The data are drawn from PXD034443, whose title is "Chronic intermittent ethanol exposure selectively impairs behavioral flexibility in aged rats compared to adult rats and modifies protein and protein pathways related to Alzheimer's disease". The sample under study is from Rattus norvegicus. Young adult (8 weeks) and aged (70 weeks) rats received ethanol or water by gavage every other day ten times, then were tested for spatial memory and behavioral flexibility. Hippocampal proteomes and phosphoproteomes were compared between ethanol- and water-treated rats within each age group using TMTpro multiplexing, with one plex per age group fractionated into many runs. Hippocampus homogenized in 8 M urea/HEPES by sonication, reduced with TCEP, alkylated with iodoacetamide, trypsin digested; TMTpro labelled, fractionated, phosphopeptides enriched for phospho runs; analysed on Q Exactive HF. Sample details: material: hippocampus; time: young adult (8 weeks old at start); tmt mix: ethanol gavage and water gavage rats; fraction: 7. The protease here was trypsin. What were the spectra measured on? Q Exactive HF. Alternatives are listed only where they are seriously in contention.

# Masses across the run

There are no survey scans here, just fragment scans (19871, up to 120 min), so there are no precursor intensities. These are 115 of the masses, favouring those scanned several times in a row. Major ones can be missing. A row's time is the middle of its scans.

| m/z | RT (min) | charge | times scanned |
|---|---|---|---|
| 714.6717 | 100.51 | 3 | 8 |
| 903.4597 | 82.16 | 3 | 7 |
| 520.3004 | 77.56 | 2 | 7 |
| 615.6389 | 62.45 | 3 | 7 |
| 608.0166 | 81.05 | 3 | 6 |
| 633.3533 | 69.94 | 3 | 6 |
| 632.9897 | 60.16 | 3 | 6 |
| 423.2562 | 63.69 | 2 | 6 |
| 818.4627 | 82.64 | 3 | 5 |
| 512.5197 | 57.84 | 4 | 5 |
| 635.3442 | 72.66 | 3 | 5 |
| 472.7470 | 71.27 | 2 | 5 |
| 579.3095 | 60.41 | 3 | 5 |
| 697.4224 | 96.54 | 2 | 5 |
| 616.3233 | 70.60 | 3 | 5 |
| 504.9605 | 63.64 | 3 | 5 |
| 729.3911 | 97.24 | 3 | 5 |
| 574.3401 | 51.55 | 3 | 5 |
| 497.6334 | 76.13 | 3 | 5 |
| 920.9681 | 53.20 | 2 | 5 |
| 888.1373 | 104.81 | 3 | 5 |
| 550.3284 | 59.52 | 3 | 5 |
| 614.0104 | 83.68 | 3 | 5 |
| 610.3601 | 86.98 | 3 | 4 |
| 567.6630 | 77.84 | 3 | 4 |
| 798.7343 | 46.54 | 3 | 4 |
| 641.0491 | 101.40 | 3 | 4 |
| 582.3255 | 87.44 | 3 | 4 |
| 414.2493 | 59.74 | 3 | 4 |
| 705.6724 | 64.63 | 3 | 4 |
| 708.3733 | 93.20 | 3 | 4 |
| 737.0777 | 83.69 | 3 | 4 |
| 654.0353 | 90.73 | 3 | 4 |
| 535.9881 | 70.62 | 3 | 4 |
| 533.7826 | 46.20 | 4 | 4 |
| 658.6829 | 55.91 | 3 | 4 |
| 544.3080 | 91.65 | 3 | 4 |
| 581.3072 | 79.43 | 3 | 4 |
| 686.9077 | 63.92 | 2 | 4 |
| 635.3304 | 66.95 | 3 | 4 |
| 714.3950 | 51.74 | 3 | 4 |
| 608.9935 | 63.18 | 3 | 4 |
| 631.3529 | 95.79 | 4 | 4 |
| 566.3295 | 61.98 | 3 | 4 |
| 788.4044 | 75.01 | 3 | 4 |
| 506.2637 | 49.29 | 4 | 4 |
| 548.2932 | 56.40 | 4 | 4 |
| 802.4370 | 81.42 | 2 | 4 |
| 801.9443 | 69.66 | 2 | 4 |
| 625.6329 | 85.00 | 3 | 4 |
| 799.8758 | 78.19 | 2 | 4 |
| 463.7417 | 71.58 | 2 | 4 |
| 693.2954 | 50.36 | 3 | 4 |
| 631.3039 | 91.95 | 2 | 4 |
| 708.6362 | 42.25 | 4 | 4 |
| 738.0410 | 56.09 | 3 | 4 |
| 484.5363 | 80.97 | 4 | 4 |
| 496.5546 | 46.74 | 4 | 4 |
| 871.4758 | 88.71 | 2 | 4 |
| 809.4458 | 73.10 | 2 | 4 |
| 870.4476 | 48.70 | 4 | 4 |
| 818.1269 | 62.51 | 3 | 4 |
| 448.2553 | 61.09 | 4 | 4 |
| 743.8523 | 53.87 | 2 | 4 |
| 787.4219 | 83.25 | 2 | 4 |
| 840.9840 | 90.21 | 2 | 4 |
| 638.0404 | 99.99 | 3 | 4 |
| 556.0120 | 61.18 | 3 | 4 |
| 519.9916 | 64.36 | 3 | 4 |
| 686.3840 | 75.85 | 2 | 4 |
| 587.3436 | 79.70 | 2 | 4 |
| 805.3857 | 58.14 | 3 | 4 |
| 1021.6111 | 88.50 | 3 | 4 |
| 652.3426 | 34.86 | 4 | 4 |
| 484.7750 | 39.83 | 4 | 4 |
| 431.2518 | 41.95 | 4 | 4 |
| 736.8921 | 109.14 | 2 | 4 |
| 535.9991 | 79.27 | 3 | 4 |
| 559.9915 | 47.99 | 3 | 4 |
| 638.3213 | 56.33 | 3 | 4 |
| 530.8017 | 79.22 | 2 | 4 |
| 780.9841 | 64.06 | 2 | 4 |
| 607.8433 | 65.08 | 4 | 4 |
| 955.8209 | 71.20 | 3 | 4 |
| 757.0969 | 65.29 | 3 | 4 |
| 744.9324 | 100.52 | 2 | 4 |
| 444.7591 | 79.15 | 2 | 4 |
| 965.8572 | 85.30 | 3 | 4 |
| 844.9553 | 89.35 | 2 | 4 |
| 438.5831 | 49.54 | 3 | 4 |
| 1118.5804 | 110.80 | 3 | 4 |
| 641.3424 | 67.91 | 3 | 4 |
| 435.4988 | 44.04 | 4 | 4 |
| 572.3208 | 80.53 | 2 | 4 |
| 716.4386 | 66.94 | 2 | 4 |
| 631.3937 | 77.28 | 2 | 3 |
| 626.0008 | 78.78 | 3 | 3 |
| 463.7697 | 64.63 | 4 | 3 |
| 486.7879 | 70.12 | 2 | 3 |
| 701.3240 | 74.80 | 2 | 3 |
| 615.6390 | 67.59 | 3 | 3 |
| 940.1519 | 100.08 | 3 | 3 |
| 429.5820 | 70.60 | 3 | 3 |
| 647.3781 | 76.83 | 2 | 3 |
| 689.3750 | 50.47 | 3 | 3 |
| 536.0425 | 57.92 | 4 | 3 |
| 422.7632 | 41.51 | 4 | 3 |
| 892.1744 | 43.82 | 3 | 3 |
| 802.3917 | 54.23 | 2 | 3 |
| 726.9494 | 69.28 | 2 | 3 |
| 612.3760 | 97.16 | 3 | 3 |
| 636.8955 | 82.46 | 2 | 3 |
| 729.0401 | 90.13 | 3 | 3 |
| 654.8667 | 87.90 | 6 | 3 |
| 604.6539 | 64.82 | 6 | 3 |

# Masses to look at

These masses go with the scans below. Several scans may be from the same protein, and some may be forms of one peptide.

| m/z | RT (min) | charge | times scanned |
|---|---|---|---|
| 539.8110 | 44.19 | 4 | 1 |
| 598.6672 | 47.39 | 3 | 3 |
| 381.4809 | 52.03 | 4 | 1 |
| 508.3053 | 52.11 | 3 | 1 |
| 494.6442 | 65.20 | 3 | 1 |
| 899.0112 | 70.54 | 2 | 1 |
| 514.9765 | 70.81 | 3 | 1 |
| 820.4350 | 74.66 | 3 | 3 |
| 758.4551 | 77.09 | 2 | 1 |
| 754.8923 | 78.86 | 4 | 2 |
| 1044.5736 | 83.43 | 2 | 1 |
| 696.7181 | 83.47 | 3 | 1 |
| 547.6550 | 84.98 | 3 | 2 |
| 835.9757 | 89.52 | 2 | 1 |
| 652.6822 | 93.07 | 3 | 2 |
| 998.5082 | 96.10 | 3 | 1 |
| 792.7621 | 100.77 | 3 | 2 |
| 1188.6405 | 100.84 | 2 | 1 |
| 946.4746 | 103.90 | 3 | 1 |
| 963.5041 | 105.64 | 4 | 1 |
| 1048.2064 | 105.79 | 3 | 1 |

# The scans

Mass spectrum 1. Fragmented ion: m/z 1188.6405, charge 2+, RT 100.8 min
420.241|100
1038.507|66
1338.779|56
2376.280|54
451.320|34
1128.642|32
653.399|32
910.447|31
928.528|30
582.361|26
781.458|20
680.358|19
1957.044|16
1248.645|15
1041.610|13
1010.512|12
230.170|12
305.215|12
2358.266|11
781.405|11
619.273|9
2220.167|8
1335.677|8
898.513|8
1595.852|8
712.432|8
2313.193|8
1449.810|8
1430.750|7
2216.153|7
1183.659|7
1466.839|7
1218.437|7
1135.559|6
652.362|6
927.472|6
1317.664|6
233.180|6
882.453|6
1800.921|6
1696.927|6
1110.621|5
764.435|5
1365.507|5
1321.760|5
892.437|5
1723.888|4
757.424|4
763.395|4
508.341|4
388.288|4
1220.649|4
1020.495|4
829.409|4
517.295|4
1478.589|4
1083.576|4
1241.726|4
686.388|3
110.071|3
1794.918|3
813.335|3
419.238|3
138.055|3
What each peak is:
451.320  y1
582.361  y2
653.399  y3
781.458  y4
928.528  y5
1041.610  y6
1128.642  y7
1241.726  y8
1338.779  y9
1466.839  y10
1696.927  y12
1957.044  y14
420.241  b1
517.295  b2
680.358  b3
781.405  b4
910.447  b5
1038.507  b6
1135.559  b7
1248.645  b8
1335.677  b9
1723.888  b12
1794.918  b13
764.435  y4-NH3
1110.621  y7-H2O
1321.760  y9-NH3
1449.810  y10-NH3
763.395  b4-H2O
892.437  b5-H2O
1020.495  b6-H2O
1317.664  b9-H2O
1430.750  b10-H2O
652.362  a3
882.453  a5
1010.512  a6
1220.649  a8
2376.280  p
619.273  int(PYTEQ)
686.388  int(PISLFQ)
305.215  cleaved tag
Peptide candidates: {"(+304.21)-DPYTEQPISLFQAMK(+304.21)": "99%"}
Protein: Plectin (Plec, P30427)

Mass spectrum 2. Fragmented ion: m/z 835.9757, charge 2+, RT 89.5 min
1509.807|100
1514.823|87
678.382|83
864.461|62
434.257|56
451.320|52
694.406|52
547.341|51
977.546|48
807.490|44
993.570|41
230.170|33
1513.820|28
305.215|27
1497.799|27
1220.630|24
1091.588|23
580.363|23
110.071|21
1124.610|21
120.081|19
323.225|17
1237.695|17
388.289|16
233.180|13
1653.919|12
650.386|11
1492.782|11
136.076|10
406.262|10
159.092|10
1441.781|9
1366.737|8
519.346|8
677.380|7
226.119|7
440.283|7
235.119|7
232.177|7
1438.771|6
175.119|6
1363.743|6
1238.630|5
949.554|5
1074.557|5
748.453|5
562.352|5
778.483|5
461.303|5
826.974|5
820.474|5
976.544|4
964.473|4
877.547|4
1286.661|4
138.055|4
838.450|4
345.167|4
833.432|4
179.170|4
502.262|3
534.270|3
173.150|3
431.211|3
What each peak is:
451.320  y1
580.363  y2
694.406  y3
807.490  y4
993.570  y5
1124.610  y6
1237.695  y7
434.257  b1
547.341  b2
678.382  b3
864.461  b4
977.546  b5
1091.588  b6
1220.630  b7
562.352  y2-H2O
677.380  y3-NH3
976.544  y5-NH3
1074.557  b6-NH3
406.262  a1
519.346  a2
650.386  a3
949.554  a5
826.974  p-H2O 2+
431.211  int(LMW)
159.092  imm. W
305.215  cleaved tag
Peptide candidates: {"(+304.21)-ELMWLNEK(+304.21)": "99%"}
Protein: Plectin (Plec, P30427)

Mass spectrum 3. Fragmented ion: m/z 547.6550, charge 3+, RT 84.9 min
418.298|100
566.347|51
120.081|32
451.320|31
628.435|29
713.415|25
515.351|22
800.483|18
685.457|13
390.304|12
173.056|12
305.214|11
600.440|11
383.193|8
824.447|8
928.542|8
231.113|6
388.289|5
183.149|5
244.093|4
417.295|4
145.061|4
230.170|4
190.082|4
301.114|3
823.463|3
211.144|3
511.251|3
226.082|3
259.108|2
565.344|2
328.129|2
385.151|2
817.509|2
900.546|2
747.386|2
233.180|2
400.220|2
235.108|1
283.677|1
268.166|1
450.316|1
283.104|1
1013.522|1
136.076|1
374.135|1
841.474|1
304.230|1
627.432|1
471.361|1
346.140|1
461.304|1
What each peak is:
451.320  y1
566.347  y2
283.677  y2 2+
713.415  y3
841.474  y4
1013.522  y6
418.298  b1
515.351  b2
628.435  b3
685.457  b4
800.483  b5
928.542  b6
823.463  y4-H2O
824.447  y4-NH3
390.304  a1
600.440  a3
900.546  a6
145.061  int(GD-CO)
173.056  int(GD)
183.149  int(PI-CO)
211.144  int(PI)
244.093  int(DQ)
268.166  int(PIG)
301.114  int(GDQ)
383.193  int(PIGD)
511.251  int(PIGDQ)
120.081  imm. F
305.214  cleaved tag
Peptide candidates: {"(+304.21)-LPIGDQFDK(+304.21)": "99%"}
Protein: NADH dehydrogenase [ubiquinone] 1 alpha subcomplex assembly factor 4 (Ndufaf4, Q9NQR8)

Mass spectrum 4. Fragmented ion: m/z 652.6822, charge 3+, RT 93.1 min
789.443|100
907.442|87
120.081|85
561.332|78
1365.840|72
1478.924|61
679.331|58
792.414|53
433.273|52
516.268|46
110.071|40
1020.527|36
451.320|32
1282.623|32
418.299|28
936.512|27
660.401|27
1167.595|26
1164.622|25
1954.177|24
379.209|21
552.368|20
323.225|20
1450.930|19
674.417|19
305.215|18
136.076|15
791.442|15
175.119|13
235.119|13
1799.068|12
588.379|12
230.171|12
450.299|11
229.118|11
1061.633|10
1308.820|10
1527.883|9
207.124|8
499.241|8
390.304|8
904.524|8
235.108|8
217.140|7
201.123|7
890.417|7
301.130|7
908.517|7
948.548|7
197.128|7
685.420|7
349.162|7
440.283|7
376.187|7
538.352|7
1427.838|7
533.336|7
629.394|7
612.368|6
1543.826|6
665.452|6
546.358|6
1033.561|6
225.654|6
What each peak is:
175.119  y1
379.209  y3
516.268  y4
679.331  y5
792.414  y6
907.442  y7
1020.527  y8
1167.595  y9
1282.623  y10
433.273  b1
561.332  b2
674.417  b3
789.443  b4
936.512  b5
1164.622  b7
499.241  y4-NH3
890.417  y7-NH3
533.336  a2
908.517  a5
201.123  int(ID-CO)
229.118  int(ID)
301.130  int(YH)
376.187  int(IDF)
110.071  imm. H
120.081  imm. F
136.076  imm. Y
305.215  cleaved tag
Peptide candidates: {"(+304.21)-QQIDFLDIYHGFR": "99%"}
Protein: LETM1 domain containing 1 (Letmd1, B0K026)
Looks chimeric with: (+304.21)-LQNMLEEQLTK(+304.21) [z=3] - y1 451.320, b2 546.358, y2 552.368, b3 660.401, y3 665.452, b4 791.442, b5 904.524, b6 1033.561

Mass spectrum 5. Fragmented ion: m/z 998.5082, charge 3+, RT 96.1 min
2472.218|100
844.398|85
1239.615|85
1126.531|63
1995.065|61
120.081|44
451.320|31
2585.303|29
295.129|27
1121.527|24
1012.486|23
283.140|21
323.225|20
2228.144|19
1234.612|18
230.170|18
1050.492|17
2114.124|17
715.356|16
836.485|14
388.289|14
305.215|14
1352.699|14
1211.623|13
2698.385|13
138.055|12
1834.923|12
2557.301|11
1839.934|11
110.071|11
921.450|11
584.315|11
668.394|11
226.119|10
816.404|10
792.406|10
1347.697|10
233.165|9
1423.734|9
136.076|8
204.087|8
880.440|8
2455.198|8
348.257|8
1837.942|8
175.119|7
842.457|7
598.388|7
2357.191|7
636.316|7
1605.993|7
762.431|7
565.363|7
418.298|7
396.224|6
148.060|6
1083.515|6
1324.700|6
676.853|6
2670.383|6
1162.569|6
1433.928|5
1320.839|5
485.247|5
What each peak is:
148.060  y1
295.129  y2
485.247  b5
584.315  b6
715.356  b7
844.398  b8
1012.486  b10
1126.531  b11
1239.615  b12
1352.699  b13
676.853  b13 2+
1423.734  b14
2114.124  b17
2455.198  b20-H2O
816.404  a8
1211.623  a12
1324.700  a13
283.140  int(PAN)
396.224  int(PANL)
762.431  int(AEEK(+304.21))
792.406  int(K(+304.21)DED)
120.081  imm. F
305.215  cleaved tag
Peptide candidates: {"RAAGEVMEPANLLAEEK(+304.21)DEDLLFE": "99%"}
Protein: V-type proton ATPase subunit D (Atp6v1d, A0A8I6A161)

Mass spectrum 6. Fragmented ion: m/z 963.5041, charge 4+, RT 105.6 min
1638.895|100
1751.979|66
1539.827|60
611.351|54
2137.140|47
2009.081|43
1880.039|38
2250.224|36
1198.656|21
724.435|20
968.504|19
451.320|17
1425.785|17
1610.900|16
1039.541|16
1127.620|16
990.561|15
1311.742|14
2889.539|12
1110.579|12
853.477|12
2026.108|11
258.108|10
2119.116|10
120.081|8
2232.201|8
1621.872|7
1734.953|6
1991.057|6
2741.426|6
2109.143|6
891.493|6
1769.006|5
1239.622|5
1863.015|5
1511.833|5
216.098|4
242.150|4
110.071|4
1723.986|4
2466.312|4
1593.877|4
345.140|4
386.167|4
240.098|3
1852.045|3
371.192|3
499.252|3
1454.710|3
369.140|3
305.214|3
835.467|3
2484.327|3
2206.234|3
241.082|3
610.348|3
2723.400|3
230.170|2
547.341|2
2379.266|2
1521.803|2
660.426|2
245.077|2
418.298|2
What each peak is:
451.320  y1
611.351  y2
724.435  y3
853.477  y4
968.504  y5
1039.541  y6
1110.579  y7
1239.622  y8
1454.710  y10
418.298  b1
547.341  b2
660.426  b3
891.493  b5
990.561  b6
1127.620  b7
1198.656  b8
1311.742  b9
1425.785  b10
1539.827  b11
1638.895  b12
1751.979  b13
1880.039  b14
2009.081  b15
2137.140  b16
2250.224  b17
2484.327  b19
2741.426  b21
835.467  y4-H2O
1621.872  b12-NH3
1734.953  b13-NH3
1863.015  b14-NH3
1991.057  b15-H2O
2119.116  b16-H2O
2232.201  b17-H2O
2379.266  b18-H2O
2466.312  b19-H2O
2723.400  b21-H2O
1511.833  a11
1610.900  a12
1723.986  a13
1852.045  a14
2109.143  a16
216.098  int(SQ)
240.098  int(QE-H2O)
242.150  int(LQ)
245.077  int(DE)
258.108  int(QE)
345.140  int(SQE)
371.192  int(LQE)
386.167  int(QEQ)
499.252  int(LQEQ)
110.071  imm. H
120.081  imm. F
305.214  cleaved tag
Peptide candidates: {"(+304.21)-LELC(+57.02)AVHALNNVLQEQLFSQEAADEIC(+57.02)K(+304.21)": "99%"}
Protein: Aspartate dehydrogenase domain-containing protein (rCG_54248, A6JAP0)

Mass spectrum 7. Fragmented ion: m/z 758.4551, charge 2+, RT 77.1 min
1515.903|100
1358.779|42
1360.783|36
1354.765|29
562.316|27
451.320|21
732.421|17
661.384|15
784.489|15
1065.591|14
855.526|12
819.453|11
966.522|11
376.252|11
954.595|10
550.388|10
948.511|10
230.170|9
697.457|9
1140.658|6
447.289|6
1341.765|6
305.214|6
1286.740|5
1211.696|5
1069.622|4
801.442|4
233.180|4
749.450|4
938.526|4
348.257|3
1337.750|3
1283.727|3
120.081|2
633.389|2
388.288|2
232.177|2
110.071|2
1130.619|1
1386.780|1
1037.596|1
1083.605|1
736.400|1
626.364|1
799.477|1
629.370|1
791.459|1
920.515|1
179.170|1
What each peak is:
451.320  y1
550.388  y2
697.457  y3
784.489  y4
855.526  y5
954.595  y6
1069.622  y7
1140.658  y8
376.252  b1
447.289  b2
562.316  b3
661.384  b4
732.421  b5
819.453  b6
966.522  b7
1065.591  b8
801.442  b6-H2O
948.511  b7-H2O
348.257  a1
633.389  a4
791.459  a6
938.526  a7
1037.596  a8
749.450  p-H2O 2+
1515.903  p
120.081  imm. F
305.214  cleaved tag
Peptide candidates: {"(+304.21)-AADVASFVK(+304.21)": "99%"}
Protein: mitogen-activated protein kinase kinase (Map2k6, A0ABK0M3C5)

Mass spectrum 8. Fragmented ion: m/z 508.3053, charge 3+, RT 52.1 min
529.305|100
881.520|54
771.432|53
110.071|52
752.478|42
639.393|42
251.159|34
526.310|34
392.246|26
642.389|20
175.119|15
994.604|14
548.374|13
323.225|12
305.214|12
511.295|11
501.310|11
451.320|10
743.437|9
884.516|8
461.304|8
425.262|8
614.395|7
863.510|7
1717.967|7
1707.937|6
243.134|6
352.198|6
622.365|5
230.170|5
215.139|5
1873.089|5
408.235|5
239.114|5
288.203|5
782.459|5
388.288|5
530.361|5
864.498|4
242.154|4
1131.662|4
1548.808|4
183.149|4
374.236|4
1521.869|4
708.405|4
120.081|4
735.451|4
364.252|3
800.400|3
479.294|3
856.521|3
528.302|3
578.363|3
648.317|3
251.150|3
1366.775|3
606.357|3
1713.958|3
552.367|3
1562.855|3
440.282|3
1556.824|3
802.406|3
What each peak is:
175.119  y1
288.203  y2
425.262  y3
526.310  y4
639.393  y5
752.478  y6
881.520  y7
994.604  y8
1131.662  y9
392.246  b1
529.305  b2
642.389  b3
771.432  b4
884.516  b5
408.235  y3-NH3
622.365  y5-NH3
735.451  y6-NH3
863.510  y7-H2O
864.498  y7-NH3
511.295  b2-H2O
364.252  a1
501.310  a2
614.395  a3
743.437  a4
856.521  a5
215.139  int(IT)
239.114  int(TH)
243.134  int(LE)
251.150  int(HL)
352.198  int(ITH)
110.071  imm. H
305.214  cleaved tag
Peptide candidates: {"(+304.21)-SHLEIITHLR": "99%"}
Protein: LETM1 domain containing 1 (Letmd1, B0K026)

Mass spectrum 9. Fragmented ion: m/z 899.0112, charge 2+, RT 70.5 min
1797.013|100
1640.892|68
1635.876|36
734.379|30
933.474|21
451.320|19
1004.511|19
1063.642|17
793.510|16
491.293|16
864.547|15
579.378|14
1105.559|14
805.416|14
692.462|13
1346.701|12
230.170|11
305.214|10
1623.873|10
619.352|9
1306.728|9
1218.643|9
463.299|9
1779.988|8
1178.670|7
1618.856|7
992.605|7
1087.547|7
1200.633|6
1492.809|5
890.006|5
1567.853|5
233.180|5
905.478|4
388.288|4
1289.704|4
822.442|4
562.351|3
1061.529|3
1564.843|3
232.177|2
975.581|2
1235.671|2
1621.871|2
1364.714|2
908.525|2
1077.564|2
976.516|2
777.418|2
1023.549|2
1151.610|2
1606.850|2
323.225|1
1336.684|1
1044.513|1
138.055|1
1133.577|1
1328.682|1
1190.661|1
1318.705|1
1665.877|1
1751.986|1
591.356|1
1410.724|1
What each peak is:
451.320  y1
579.378  y2
692.462  y3
793.510  y4
864.547  y5
992.605  y6
1063.642  y7
1178.670  y8
1306.728  y9
491.293  b1
619.352  b2
734.379  b3
805.416  b4
933.474  b5
1004.511  b6
1105.559  b7
1218.643  b8
1346.701  b9
562.351  y2-NH3
975.581  y6-NH3
1289.704  y9-NH3
1087.547  b7-H2O
1200.633  b8-H2O
1328.682  b9-H2O
463.299  a1
591.356  a2
777.418  a4
905.478  a5
976.516  a6
1077.564  a7
1318.705  a9
890.006  p-H2O 2+
1797.013  p
305.214  cleaved tag
Peptide candidates: {"(+304.21)-WQDAQATLQK(+304.21)": "99%"}
Protein: Sorting nexin-1 (Snx1, Q99N27)

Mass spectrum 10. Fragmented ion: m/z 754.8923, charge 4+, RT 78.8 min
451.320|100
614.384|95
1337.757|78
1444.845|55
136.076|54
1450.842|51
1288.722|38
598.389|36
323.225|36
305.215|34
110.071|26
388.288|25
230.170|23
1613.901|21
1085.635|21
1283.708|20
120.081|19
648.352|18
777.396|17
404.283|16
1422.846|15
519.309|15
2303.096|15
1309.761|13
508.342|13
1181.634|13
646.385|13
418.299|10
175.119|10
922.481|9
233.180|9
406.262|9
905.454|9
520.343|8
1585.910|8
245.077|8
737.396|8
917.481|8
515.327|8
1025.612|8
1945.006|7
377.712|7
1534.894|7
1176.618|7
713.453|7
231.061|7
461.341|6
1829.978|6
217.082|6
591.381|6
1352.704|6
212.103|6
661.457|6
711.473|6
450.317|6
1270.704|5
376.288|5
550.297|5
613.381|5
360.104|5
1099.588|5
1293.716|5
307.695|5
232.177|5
What each peak is:
451.320  y1
614.384  y2
307.695  y2 2+
713.453  y3
404.283  b1
519.309  b2
648.352  b3
777.396  b4
905.454  b5
1337.757  b6
1450.842  b7
1613.901  b8
1829.978  b10
1945.006  b11
376.288  a1
1309.761  a6
1422.846  a7
1585.910  a8
217.082  int(TD)
231.061  int(DD)
245.077  int(DE)
360.104  int(DDE)
136.076  imm. Y
305.215  cleaved tag
Peptide candidates: {"(+304.21)-VDEEQK(+304.21)LYTDDEDDVYK(+304.21)": "99%"}
Protein: Secretogranin-2 (Scg2, P10362)

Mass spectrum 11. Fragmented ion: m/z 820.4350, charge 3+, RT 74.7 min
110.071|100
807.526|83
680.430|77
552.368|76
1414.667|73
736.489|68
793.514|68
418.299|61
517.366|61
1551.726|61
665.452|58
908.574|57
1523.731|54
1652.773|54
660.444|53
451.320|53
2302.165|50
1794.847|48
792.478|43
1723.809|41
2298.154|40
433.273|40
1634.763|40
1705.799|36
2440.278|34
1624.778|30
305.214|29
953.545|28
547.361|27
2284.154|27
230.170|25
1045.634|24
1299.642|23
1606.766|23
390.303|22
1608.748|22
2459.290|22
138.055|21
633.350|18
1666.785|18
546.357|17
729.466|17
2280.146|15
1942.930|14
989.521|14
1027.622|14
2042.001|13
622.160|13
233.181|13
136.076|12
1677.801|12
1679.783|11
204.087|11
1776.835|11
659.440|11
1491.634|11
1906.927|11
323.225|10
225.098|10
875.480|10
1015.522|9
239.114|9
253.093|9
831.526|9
What each peak is:
451.320  y1
552.368  y2
665.452  y3
736.489  y4
807.526  y5
908.574  y6
1045.634  y7
1666.785  y12
1942.930  y14
2042.001  y15
418.299  b1
517.366  b2
680.430  b3
793.514  b4
953.545  b5
1299.642  b8
1414.667  b9
1551.726  b10
1652.773  b11
1723.809  b12
1794.847  b13
1027.622  y7-H2O
1634.763  b11-H2O
1705.799  b12-H2O
1776.835  b13-H2O
390.303  a1
1523.731  a10
1624.778  a11
2459.290  p
225.098  int(DH-CO)
239.114  int(HT)
253.093  int(DH)
110.071  imm. H
136.076  imm. Y
305.214  cleaved tag
Peptide candidates: {"(+304.21)-IVYIC(+57.02)C(+57.02)GEDHTAALTK(+304.21)": "99%"}
Protein: Probable E3 ubiquitin-protein ligase HERC4 (Herc4, Q5PQN1)

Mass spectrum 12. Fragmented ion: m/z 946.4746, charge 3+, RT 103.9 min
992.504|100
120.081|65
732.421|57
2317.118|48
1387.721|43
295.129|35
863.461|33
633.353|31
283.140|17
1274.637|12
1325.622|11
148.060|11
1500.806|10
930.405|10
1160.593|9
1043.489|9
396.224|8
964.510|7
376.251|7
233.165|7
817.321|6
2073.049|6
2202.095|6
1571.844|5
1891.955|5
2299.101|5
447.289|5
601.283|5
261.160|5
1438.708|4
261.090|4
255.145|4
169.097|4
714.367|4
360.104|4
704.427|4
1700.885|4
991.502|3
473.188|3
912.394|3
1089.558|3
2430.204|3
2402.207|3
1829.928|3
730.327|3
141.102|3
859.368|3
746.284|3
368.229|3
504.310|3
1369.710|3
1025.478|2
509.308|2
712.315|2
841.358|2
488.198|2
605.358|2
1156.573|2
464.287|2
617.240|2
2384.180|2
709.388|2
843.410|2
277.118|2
What each peak is:
148.060  y1
295.129  y2
2073.049  b17
2202.095  b18
2317.118  b19
2430.204  b20
277.118  y2-H2O
2299.101  b19-H2O
2402.207  a20
283.140  int(PAN)
360.104  int(DED)
396.224  int(PANL)
473.188  int(DEDL)
509.308  int(PANLL)
120.081  imm. F
Peptide candidates: {"AAGEVMEPANLLAEEK(+304.21)DEDLLFE": "65%"}
Protein: V-type proton ATPase subunit D (Atp6v1d, A0A8I6A161), if the peptide is right

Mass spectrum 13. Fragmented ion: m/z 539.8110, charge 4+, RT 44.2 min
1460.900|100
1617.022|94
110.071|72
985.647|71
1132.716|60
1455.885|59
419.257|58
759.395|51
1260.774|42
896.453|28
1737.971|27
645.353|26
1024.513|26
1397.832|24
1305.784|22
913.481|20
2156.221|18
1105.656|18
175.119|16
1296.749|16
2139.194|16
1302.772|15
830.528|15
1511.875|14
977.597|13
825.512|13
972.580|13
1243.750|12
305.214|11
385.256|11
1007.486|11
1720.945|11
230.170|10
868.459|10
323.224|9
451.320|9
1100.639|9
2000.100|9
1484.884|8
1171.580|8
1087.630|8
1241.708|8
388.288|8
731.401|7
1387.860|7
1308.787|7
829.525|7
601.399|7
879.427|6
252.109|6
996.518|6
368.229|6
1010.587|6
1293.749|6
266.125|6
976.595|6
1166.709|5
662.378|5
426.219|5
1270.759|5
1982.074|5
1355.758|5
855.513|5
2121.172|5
What each peak is:
175.119  y1
385.256  y3
985.647  y6
1132.716  y7
1260.774  y8
1397.832  y9
1511.875  y10
1737.971  y12
419.257  b1
645.353  b3
759.395  b4
896.453  b5
1024.513  b6
1171.580  b7
368.229  y3-NH3
1243.750  y8-NH3
1720.945  y12-NH3
879.427  b5-NH3
1007.486  b6-NH3
731.401  a4
868.459  a5
996.518  a6
2156.221  p
252.109  int(NH)
266.125  int(HQ)
601.399  int(PAK(+304.21))
110.071  imm. H
305.214  cleaved tag
Peptide candidates: {"(+304.21)-NPENHQFPAK(+304.21)PLR": "99%"}
Protein: Palmitoyltransferase ZDHHC2 (Zdhhc2, Q9JKR5)

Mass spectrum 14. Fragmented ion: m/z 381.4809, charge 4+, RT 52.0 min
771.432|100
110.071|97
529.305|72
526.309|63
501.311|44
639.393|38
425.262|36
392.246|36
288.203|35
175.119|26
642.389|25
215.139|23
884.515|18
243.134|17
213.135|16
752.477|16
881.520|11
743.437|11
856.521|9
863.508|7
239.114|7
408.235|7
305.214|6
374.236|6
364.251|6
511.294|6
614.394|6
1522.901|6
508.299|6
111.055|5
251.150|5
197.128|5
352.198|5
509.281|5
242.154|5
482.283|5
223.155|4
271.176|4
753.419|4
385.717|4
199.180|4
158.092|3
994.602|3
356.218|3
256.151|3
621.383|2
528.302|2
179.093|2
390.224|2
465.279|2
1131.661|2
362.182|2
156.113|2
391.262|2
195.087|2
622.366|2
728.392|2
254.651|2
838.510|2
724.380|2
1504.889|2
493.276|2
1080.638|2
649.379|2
The same neutral mass as scan 8, at another charge and at about the same time. Recurring here: scan 8's y2, y3, y4, y5, y6, y7, y8 and y9.
What each peak is:
175.119  y1
288.203  y2
425.262  y3
213.135  y3 2+
526.309  y4
639.393  y5
752.477  y6
881.520  y7
994.602  y8
1131.661  y9
392.246  b1
529.305  b2
642.389  b3
771.432  b4
884.515  b5
158.092  y1-NH3
271.176  y2-NH3
408.235  y3-NH3
508.299  y4-H2O
509.281  y4-NH3
254.651  y4-H2O 2+
621.383  y5-H2O
622.366  y5-NH3
863.508  y7-H2O
511.294  b2-H2O
256.151  b2-H2O 2+
753.419  b4-H2O
1080.638  b7-H2O
364.251  a1
501.311  a2
614.394  a3
743.437  a4
856.521  a5
1522.901  p
197.128  int(IT-H2O)
215.139  int(IT)
223.155  int(HL-CO)
239.114  int(TH)
243.134  int(LE)
251.150  int(HL)
352.198  int(ITH)
356.218  int(LEI)
465.279  int(IITH)
493.276  int(HLEI)
110.071  imm. H
305.214  cleaved tag
Peptide candidates: {"(+304.21)-SHLEIITHLR": "99%"}
Protein: LETM1 domain containing 1 (Letmd1, B0K026)

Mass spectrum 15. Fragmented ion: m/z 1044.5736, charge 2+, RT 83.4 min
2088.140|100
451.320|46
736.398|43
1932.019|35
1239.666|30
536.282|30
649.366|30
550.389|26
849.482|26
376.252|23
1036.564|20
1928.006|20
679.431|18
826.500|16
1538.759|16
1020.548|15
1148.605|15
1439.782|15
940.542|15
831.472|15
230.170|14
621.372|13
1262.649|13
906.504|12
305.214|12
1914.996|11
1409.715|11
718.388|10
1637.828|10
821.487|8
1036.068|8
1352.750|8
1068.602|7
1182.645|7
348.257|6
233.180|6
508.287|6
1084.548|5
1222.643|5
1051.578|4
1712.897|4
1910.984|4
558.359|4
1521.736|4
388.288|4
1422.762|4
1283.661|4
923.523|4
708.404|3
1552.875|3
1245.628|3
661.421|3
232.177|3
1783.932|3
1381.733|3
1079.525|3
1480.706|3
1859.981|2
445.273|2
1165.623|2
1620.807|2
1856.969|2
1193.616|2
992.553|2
What each peak is:
451.320  y1
550.389  y2
679.431  y3
826.500  y4
940.542  y5
1068.602  y6
1182.645  y7
1239.666  y8
1352.750  y9
1439.782  y10
1552.875  y11
1712.897  y12
376.252  b1
536.282  b2
649.366  b3
736.398  b4
849.482  b5
906.504  b6
1020.548  b7
1148.605  b8
1262.649  b9
1409.715  b10
1538.759  b11
1637.828  b12
661.421  y3-H2O
923.523  y5-NH3
1051.578  y6-NH3
1165.623  y7-NH3
1222.643  y8-NH3
1422.762  y10-NH3
718.388  b4-H2O
831.472  b5-H2O
1245.628  b9-NH3
1521.736  b11-NH3
1620.807  b12-NH3
348.257  a1
508.287  a2
621.372  a3
708.404  a4
821.487  a5
992.553  a7
1036.068  p-NH3 2+
2088.140  p
305.214  cleaved tag
1036.564  p-NH3 2+ M+1
Peptide candidates: {"(+304.21)-AC(+57.02)ISIGNQNFEVK(+304.21)": "99%"}
Protein: mitogen-activated protein kinase kinase (Map2k6, A0ABK0M3C5)

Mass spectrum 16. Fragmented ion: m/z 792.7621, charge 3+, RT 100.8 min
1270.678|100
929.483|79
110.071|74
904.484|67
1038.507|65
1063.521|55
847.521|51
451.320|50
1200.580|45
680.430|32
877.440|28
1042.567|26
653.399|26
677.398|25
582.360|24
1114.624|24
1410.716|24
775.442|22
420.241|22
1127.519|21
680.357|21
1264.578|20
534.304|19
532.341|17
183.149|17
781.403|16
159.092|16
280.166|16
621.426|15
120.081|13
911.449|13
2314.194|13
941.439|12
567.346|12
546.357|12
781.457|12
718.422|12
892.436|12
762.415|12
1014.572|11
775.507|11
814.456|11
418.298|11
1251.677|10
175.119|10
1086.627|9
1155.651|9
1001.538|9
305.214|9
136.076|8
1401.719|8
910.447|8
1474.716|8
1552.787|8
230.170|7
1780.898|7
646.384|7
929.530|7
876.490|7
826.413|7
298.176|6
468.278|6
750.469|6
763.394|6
Same neutral mass as scan 1, in a different charge state and at about the same time. The peaks in common include that scan's b3, b4, b5, b6, y1, y2, y3 and y4.
What each peak is:
451.320  y1
582.360  y2
653.399  y3
781.457  y4
420.241  b1
680.357  b3
781.403  b4
910.447  b5
1038.507  b6
763.394  b4-H2O
892.436  b5-H2O
280.166  int(PIS-H2O)
298.176  int(PIS)
120.081  imm. F
136.076  imm. Y
305.214  cleaved tag
Peptide candidates: {"(+304.21)-DPYTEQPISLFQAMK(+304.21)": "99%"}
Protein: Plectin (Plec, P30427)
Looks chimeric with: (+304.21)-LNWGEPIHWDLDM(+15.99)YIR [z=3] - y1 175.119, b2 532.341, b3 718.422, b4 775.442, y6 826.413, b5 904.484, y7 941.439, b6 1001.538, b7 1114.624, y8 1127.519, b8 1251.677, y9 1264.578, y11 1474.716, b10 1552.787, b12 1780.898

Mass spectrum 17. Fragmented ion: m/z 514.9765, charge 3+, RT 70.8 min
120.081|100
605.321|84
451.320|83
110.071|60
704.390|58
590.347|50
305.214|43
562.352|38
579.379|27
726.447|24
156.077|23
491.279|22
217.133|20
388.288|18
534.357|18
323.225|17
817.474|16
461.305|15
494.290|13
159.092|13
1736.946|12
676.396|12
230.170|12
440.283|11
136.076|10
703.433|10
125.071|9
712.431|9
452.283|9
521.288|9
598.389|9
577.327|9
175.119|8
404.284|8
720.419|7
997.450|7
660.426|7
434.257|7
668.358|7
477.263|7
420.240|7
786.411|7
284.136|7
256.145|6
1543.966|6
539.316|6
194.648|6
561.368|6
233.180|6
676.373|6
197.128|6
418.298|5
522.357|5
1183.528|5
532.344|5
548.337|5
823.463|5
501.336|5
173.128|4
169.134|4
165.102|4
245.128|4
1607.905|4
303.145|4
What each peak is:
451.320  y1
579.379  y2
726.447  y3
420.240  b1
477.263  b2
605.321  b3
704.390  b4
817.474  b5
561.368  y2-H2O
577.327  a3
676.396  a4
120.081  imm. F
305.214  cleaved tag
Peptide candidates: {"(+304.21)-DGQVLFQK(+304.21)": "99%"}
Protein: Ras association domain-containing protein 5 (Rassf5, O35141)

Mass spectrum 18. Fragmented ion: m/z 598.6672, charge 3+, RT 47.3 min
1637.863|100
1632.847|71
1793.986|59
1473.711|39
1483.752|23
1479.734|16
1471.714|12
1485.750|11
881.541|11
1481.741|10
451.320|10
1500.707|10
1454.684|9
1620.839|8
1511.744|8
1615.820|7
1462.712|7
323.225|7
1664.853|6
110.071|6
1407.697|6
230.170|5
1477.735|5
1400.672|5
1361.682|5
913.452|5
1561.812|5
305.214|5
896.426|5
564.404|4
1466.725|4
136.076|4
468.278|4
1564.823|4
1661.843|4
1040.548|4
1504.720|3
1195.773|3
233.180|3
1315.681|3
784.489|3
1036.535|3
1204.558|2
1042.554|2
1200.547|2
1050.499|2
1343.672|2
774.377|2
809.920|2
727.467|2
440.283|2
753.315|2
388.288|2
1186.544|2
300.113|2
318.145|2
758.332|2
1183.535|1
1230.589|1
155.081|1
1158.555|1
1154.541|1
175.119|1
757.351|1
What each peak is:
451.320  y1
564.404  y2
727.467  y3
784.489  y4
881.541  y5
468.278  b1
757.351  b3
913.452  b4
1230.589  b7
1343.672  b8
896.426  b4-NH3
1050.499  b6-NH3
440.283  a1
1315.681  a8
1793.986  p
136.076  imm. Y
305.214  cleaved tag
Peptide candidates: {"(+304.21)-YEC(+57.02)RPGYIK(+304.21)": "90%"}
Protein: Complement component receptor 1-like protein (Cr1l, Q63135)

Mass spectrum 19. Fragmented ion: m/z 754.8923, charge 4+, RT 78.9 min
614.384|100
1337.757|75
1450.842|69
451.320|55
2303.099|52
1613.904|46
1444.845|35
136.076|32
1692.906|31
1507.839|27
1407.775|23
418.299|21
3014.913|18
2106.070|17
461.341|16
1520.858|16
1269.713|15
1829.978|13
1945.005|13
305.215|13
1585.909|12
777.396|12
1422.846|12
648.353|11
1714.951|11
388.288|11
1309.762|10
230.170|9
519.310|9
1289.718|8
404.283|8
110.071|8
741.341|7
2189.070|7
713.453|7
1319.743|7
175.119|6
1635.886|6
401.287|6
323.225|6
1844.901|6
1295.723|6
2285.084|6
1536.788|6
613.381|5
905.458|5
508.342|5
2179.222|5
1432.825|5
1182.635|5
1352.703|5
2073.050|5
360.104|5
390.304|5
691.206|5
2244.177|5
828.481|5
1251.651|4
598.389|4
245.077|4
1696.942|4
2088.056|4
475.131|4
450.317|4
Same precursor as scan 10 and at about the same time. Shared peaks include scan 10's b6, b7, b8, b10, b11, y1, y2 and y3.
What each peak is:
451.320  y1
614.384  y2
713.453  y3
828.481  y4
404.283  b1
519.310  b2
648.353  b3
777.396  b4
905.458  b5
1337.757  b6
1450.842  b7
1613.904  b8
1714.951  b9
1829.978  b10
1945.005  b11
2189.070  b13
1319.743  b6-H2O
1432.825  b7-H2O
1696.942  b9-H2O
1309.762  a6
1422.846  a7
1585.909  a8
245.077  int(DE)
360.104  int(DDE)
475.131  int(DDED)
136.076  imm. Y
305.215  cleaved tag
Peptide candidates: {"(+304.21)-VDEEQK(+304.21)LYTDDEDDVYK(+304.21)": "99%"}
Protein: Secretogranin-2 (Scg2, P10362)

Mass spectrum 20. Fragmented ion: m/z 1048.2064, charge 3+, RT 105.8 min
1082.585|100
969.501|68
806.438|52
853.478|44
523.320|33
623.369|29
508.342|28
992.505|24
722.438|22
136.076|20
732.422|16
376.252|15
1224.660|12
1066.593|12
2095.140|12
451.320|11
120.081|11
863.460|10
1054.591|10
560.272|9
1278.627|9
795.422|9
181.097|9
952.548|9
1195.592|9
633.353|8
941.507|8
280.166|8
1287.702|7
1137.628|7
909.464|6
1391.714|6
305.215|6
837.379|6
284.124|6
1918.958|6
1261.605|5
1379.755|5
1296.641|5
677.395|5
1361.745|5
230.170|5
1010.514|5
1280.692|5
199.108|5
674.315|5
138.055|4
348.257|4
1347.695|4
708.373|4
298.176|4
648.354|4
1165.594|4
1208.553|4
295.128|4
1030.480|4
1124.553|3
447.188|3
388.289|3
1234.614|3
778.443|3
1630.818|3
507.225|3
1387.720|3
What each peak is:
295.128  y2
376.252  b1
633.353  b4
732.422  b5
863.460  b6
992.505  b7
1387.720  b11
348.257  a1
120.081  imm. F
305.215  cleaved tag
Peptide candidates: {"(+304.21)-AAGEVMEPANLLAEEK(+304.21)DEDLLFE isolated at M+1": "25%", "(+304.21)-AAGEVMEPAN(+0.98)LLAEEK(+304.21)DEDLLFE": "15%"}
A deamidated peptide is hard to tell from a heavier isotope of the unmodified one.
Protein: V-type proton ATPase subunit D (Atp6v1d, A0A8I6A161), if the peptide is right

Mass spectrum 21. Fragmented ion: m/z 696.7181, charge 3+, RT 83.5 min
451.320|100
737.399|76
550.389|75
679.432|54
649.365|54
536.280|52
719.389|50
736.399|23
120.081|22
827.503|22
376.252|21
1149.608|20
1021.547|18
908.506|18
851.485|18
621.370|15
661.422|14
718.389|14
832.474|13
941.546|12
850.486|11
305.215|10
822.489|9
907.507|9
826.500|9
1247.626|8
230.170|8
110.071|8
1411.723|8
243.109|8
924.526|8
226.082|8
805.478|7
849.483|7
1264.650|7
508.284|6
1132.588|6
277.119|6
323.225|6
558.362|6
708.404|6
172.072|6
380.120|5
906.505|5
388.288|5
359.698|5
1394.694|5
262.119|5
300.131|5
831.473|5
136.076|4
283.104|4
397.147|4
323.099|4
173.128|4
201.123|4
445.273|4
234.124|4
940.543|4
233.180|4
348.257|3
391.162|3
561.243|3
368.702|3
Same neutral mass as scan 15, at another charge and at about the same time. Shared peaks include that scan's b4, b5, b6, y1, y2, y3, y4 and y5.
What each peak is:
451.320  y1
550.389  y2
679.432  y3
826.500  y4
940.543  y5
376.252  b1
536.280  b2
649.365  b3
736.399  b4
849.483  b5
906.505  b6
661.422  y3-H2O
718.389  b4-H2O
831.473  b5-H2O
348.257  a1
508.284  a2
621.370  a3
708.404  a4
172.072  int(GN)
173.128  int(IS-CO)
201.123  int(IS)
234.124  int(NF-CO)
243.109  int(NQ)
262.119  int(NF)
277.119  int(FE)
300.131  int(GNQ)
391.162  int(NFE)
120.081  imm. F
305.215  cleaved tag
Peptide candidates: {"(+304.21)-AC(+57.02)ISIGNQNFEVK(+304.21)": "99%"}
Protein: mitogen-activated protein kinase kinase (Map2k6, A0ABK0M3C5)

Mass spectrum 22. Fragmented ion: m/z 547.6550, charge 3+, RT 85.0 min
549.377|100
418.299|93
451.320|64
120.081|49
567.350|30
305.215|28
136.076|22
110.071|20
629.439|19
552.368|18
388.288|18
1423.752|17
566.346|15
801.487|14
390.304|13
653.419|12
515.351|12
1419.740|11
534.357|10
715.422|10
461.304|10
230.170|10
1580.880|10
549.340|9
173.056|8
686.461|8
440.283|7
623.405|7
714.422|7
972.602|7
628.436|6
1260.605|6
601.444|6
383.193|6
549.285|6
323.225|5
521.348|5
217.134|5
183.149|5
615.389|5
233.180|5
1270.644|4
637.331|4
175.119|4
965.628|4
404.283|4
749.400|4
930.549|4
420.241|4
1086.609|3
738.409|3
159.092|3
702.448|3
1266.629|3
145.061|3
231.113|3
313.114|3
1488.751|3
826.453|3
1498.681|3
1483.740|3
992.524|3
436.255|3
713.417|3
Same precursor as scan 3 and at about the same time. The peaks in common include scan 3's b1, b2, b3, y1, y2 and y3.
What each peak is:
451.320  y1
566.346  y2
713.417  y3
418.299  b1
515.351  b2
628.436  b3
390.304  a1
383.193  int(PIGD)
120.081  imm. F
305.215  cleaved tag
Peptide candidates: {"(+304.21)-LPIGDQFDK(+304.21)": "99%"}
Protein: NADH dehydrogenase [ubiquinone] 1 alpha subcomplex assembly factor 4 (Ndufaf4, Q9NQR8)

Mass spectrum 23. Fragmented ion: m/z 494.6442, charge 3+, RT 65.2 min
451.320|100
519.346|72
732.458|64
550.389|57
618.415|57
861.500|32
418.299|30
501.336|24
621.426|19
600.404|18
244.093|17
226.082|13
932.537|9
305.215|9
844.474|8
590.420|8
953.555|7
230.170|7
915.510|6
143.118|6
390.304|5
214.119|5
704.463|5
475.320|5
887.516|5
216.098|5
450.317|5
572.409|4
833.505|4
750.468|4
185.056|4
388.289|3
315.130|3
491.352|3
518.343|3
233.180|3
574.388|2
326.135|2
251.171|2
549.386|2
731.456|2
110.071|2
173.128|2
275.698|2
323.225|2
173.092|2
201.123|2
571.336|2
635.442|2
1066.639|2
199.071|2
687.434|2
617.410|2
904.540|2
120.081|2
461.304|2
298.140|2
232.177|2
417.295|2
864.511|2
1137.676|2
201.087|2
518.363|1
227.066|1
What each peak is:
451.320  y1
550.389  y2
275.698  y2 2+
621.426  y3
750.468  y4
864.511  y5
418.299  b1
519.346  b2
618.415  b3
732.458  b4
861.500  b5
932.537  b6
501.336  b2-H2O
600.404  b3-H2O
844.474  b5-NH3
915.510  b6-NH3
390.304  a1
491.352  a2
590.420  a3
704.463  a4
833.505  a5
904.540  a6
173.092  int(EA-CO)
173.128  int(TV-CO)
201.087  int(EA)
201.123  int(TV)
214.119  int(VN)
216.098  int(NE-CO)
226.082  int(NE-H2O)
244.093  int(NE)
315.130  int(NEA)
305.215  cleaved tag
Peptide candidates: {"(+304.21)-LTVNEAVK(+304.21)": "99%"}
Protein: Plectin (Plec, P30427)

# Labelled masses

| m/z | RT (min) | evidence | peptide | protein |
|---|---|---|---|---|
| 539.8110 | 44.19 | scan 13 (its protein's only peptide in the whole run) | (+304.21)-NPENHQFPAK(+304.21)PLR | Zdhhc2 (rests on one peptide) |
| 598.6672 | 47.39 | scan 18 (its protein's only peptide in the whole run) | (+304.21)-YEC(+57.02)RPGYIK(+304.21) | Cr1l (rests on one peptide) |
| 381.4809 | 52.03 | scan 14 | (+304.21)-SHLEIITHLR | Letmd1 |
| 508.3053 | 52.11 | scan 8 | (+304.21)-SHLEIITHLR | Letmd1 |
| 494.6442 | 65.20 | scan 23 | (+304.21)-LTVNEAVK(+304.21) | Plec |
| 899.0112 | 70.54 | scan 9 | (+304.21)-WQDAQATLQK(+304.21) | Snx1 |
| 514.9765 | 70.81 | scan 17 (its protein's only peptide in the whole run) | (+304.21)-DGQVLFQK(+304.21) | Rassf5 (rests on one peptide) |
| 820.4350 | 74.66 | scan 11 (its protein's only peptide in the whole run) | (+304.21)-IVYIC(+57.02)C(+57.02)GEDHTAALTK(+304.21) | Herc4 (rests on one peptide) |
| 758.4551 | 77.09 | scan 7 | (+304.21)-AADVASFVK(+304.21) | Map2k6 |
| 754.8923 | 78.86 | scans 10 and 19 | (+304.21)-VDEEQK(+304.21)LYTDDEDDVYK(+304.21) | Scg2 |
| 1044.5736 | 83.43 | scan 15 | (+304.21)-AC(+57.02)ISIGNQNFEVK(+304.21) | Map2k6 |
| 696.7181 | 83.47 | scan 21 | (+304.21)-AC(+57.02)ISIGNQNFEVK(+304.21) | Map2k6 |
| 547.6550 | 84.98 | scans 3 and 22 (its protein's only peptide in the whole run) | (+304.21)-LPIGDQFDK(+304.21) | Ndufaf4 (rests on one peptide) |
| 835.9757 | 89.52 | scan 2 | (+304.21)-ELMWLNEK(+304.21) | Plec |
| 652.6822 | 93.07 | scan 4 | (+304.21)-QQIDFLDIYHGFR | Letmd1 |
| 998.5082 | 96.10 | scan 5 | RAAGEVMEPANLLAEEK(+304.21)DEDLLFE | Atp6v1d |
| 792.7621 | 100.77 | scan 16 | (+304.21)-DPYTEQPISLFQAMK(+304.21) | Plec |
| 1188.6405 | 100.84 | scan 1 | (+304.21)-DPYTEQPISLFQAMK(+304.21) | Plec |
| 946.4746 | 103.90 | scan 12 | AAGEVMEPANLLAEEK(+304.21)DEDLLFE (uncertain) | Atp6v1d, if the peptide is right |
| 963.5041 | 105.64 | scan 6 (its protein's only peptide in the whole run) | (+304.21)-LELC(+57.02)AVHALNNVLQEQLFSQEAADEIC(+57.02)K(+304.21) | Aspartate dehydrogenase domain-containing protein (A6JAP0) (rests on one peptide) |
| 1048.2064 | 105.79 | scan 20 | (+304.21)-AAGEVMEPANLLAEEK(+304.21)DEDLLFE isolated at M+1 (only a guess) | Atp6v1d, if the peptide is right |

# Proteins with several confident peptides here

- Scans 1, 2, 16 and 23: 3 peptides of Plectin (Plec, P30427). These scans cover residues 768-775, 2888-2895 and 3913-3927 of its 4687 residues.
- Scans 4, 8 and 14: 2 peptides of LETM1 domain containing 1 (Letmd1, B0K026). These scans cover residues 175-187 and 190-199 of its 371 residues.
- Scans 7, 15 and 21: 2 peptides of mitogen-activated protein kinase kinase (Map2k6, A0ABK0M3C5). These scans cover residues 38-50 and 322-330 of its 335 residues.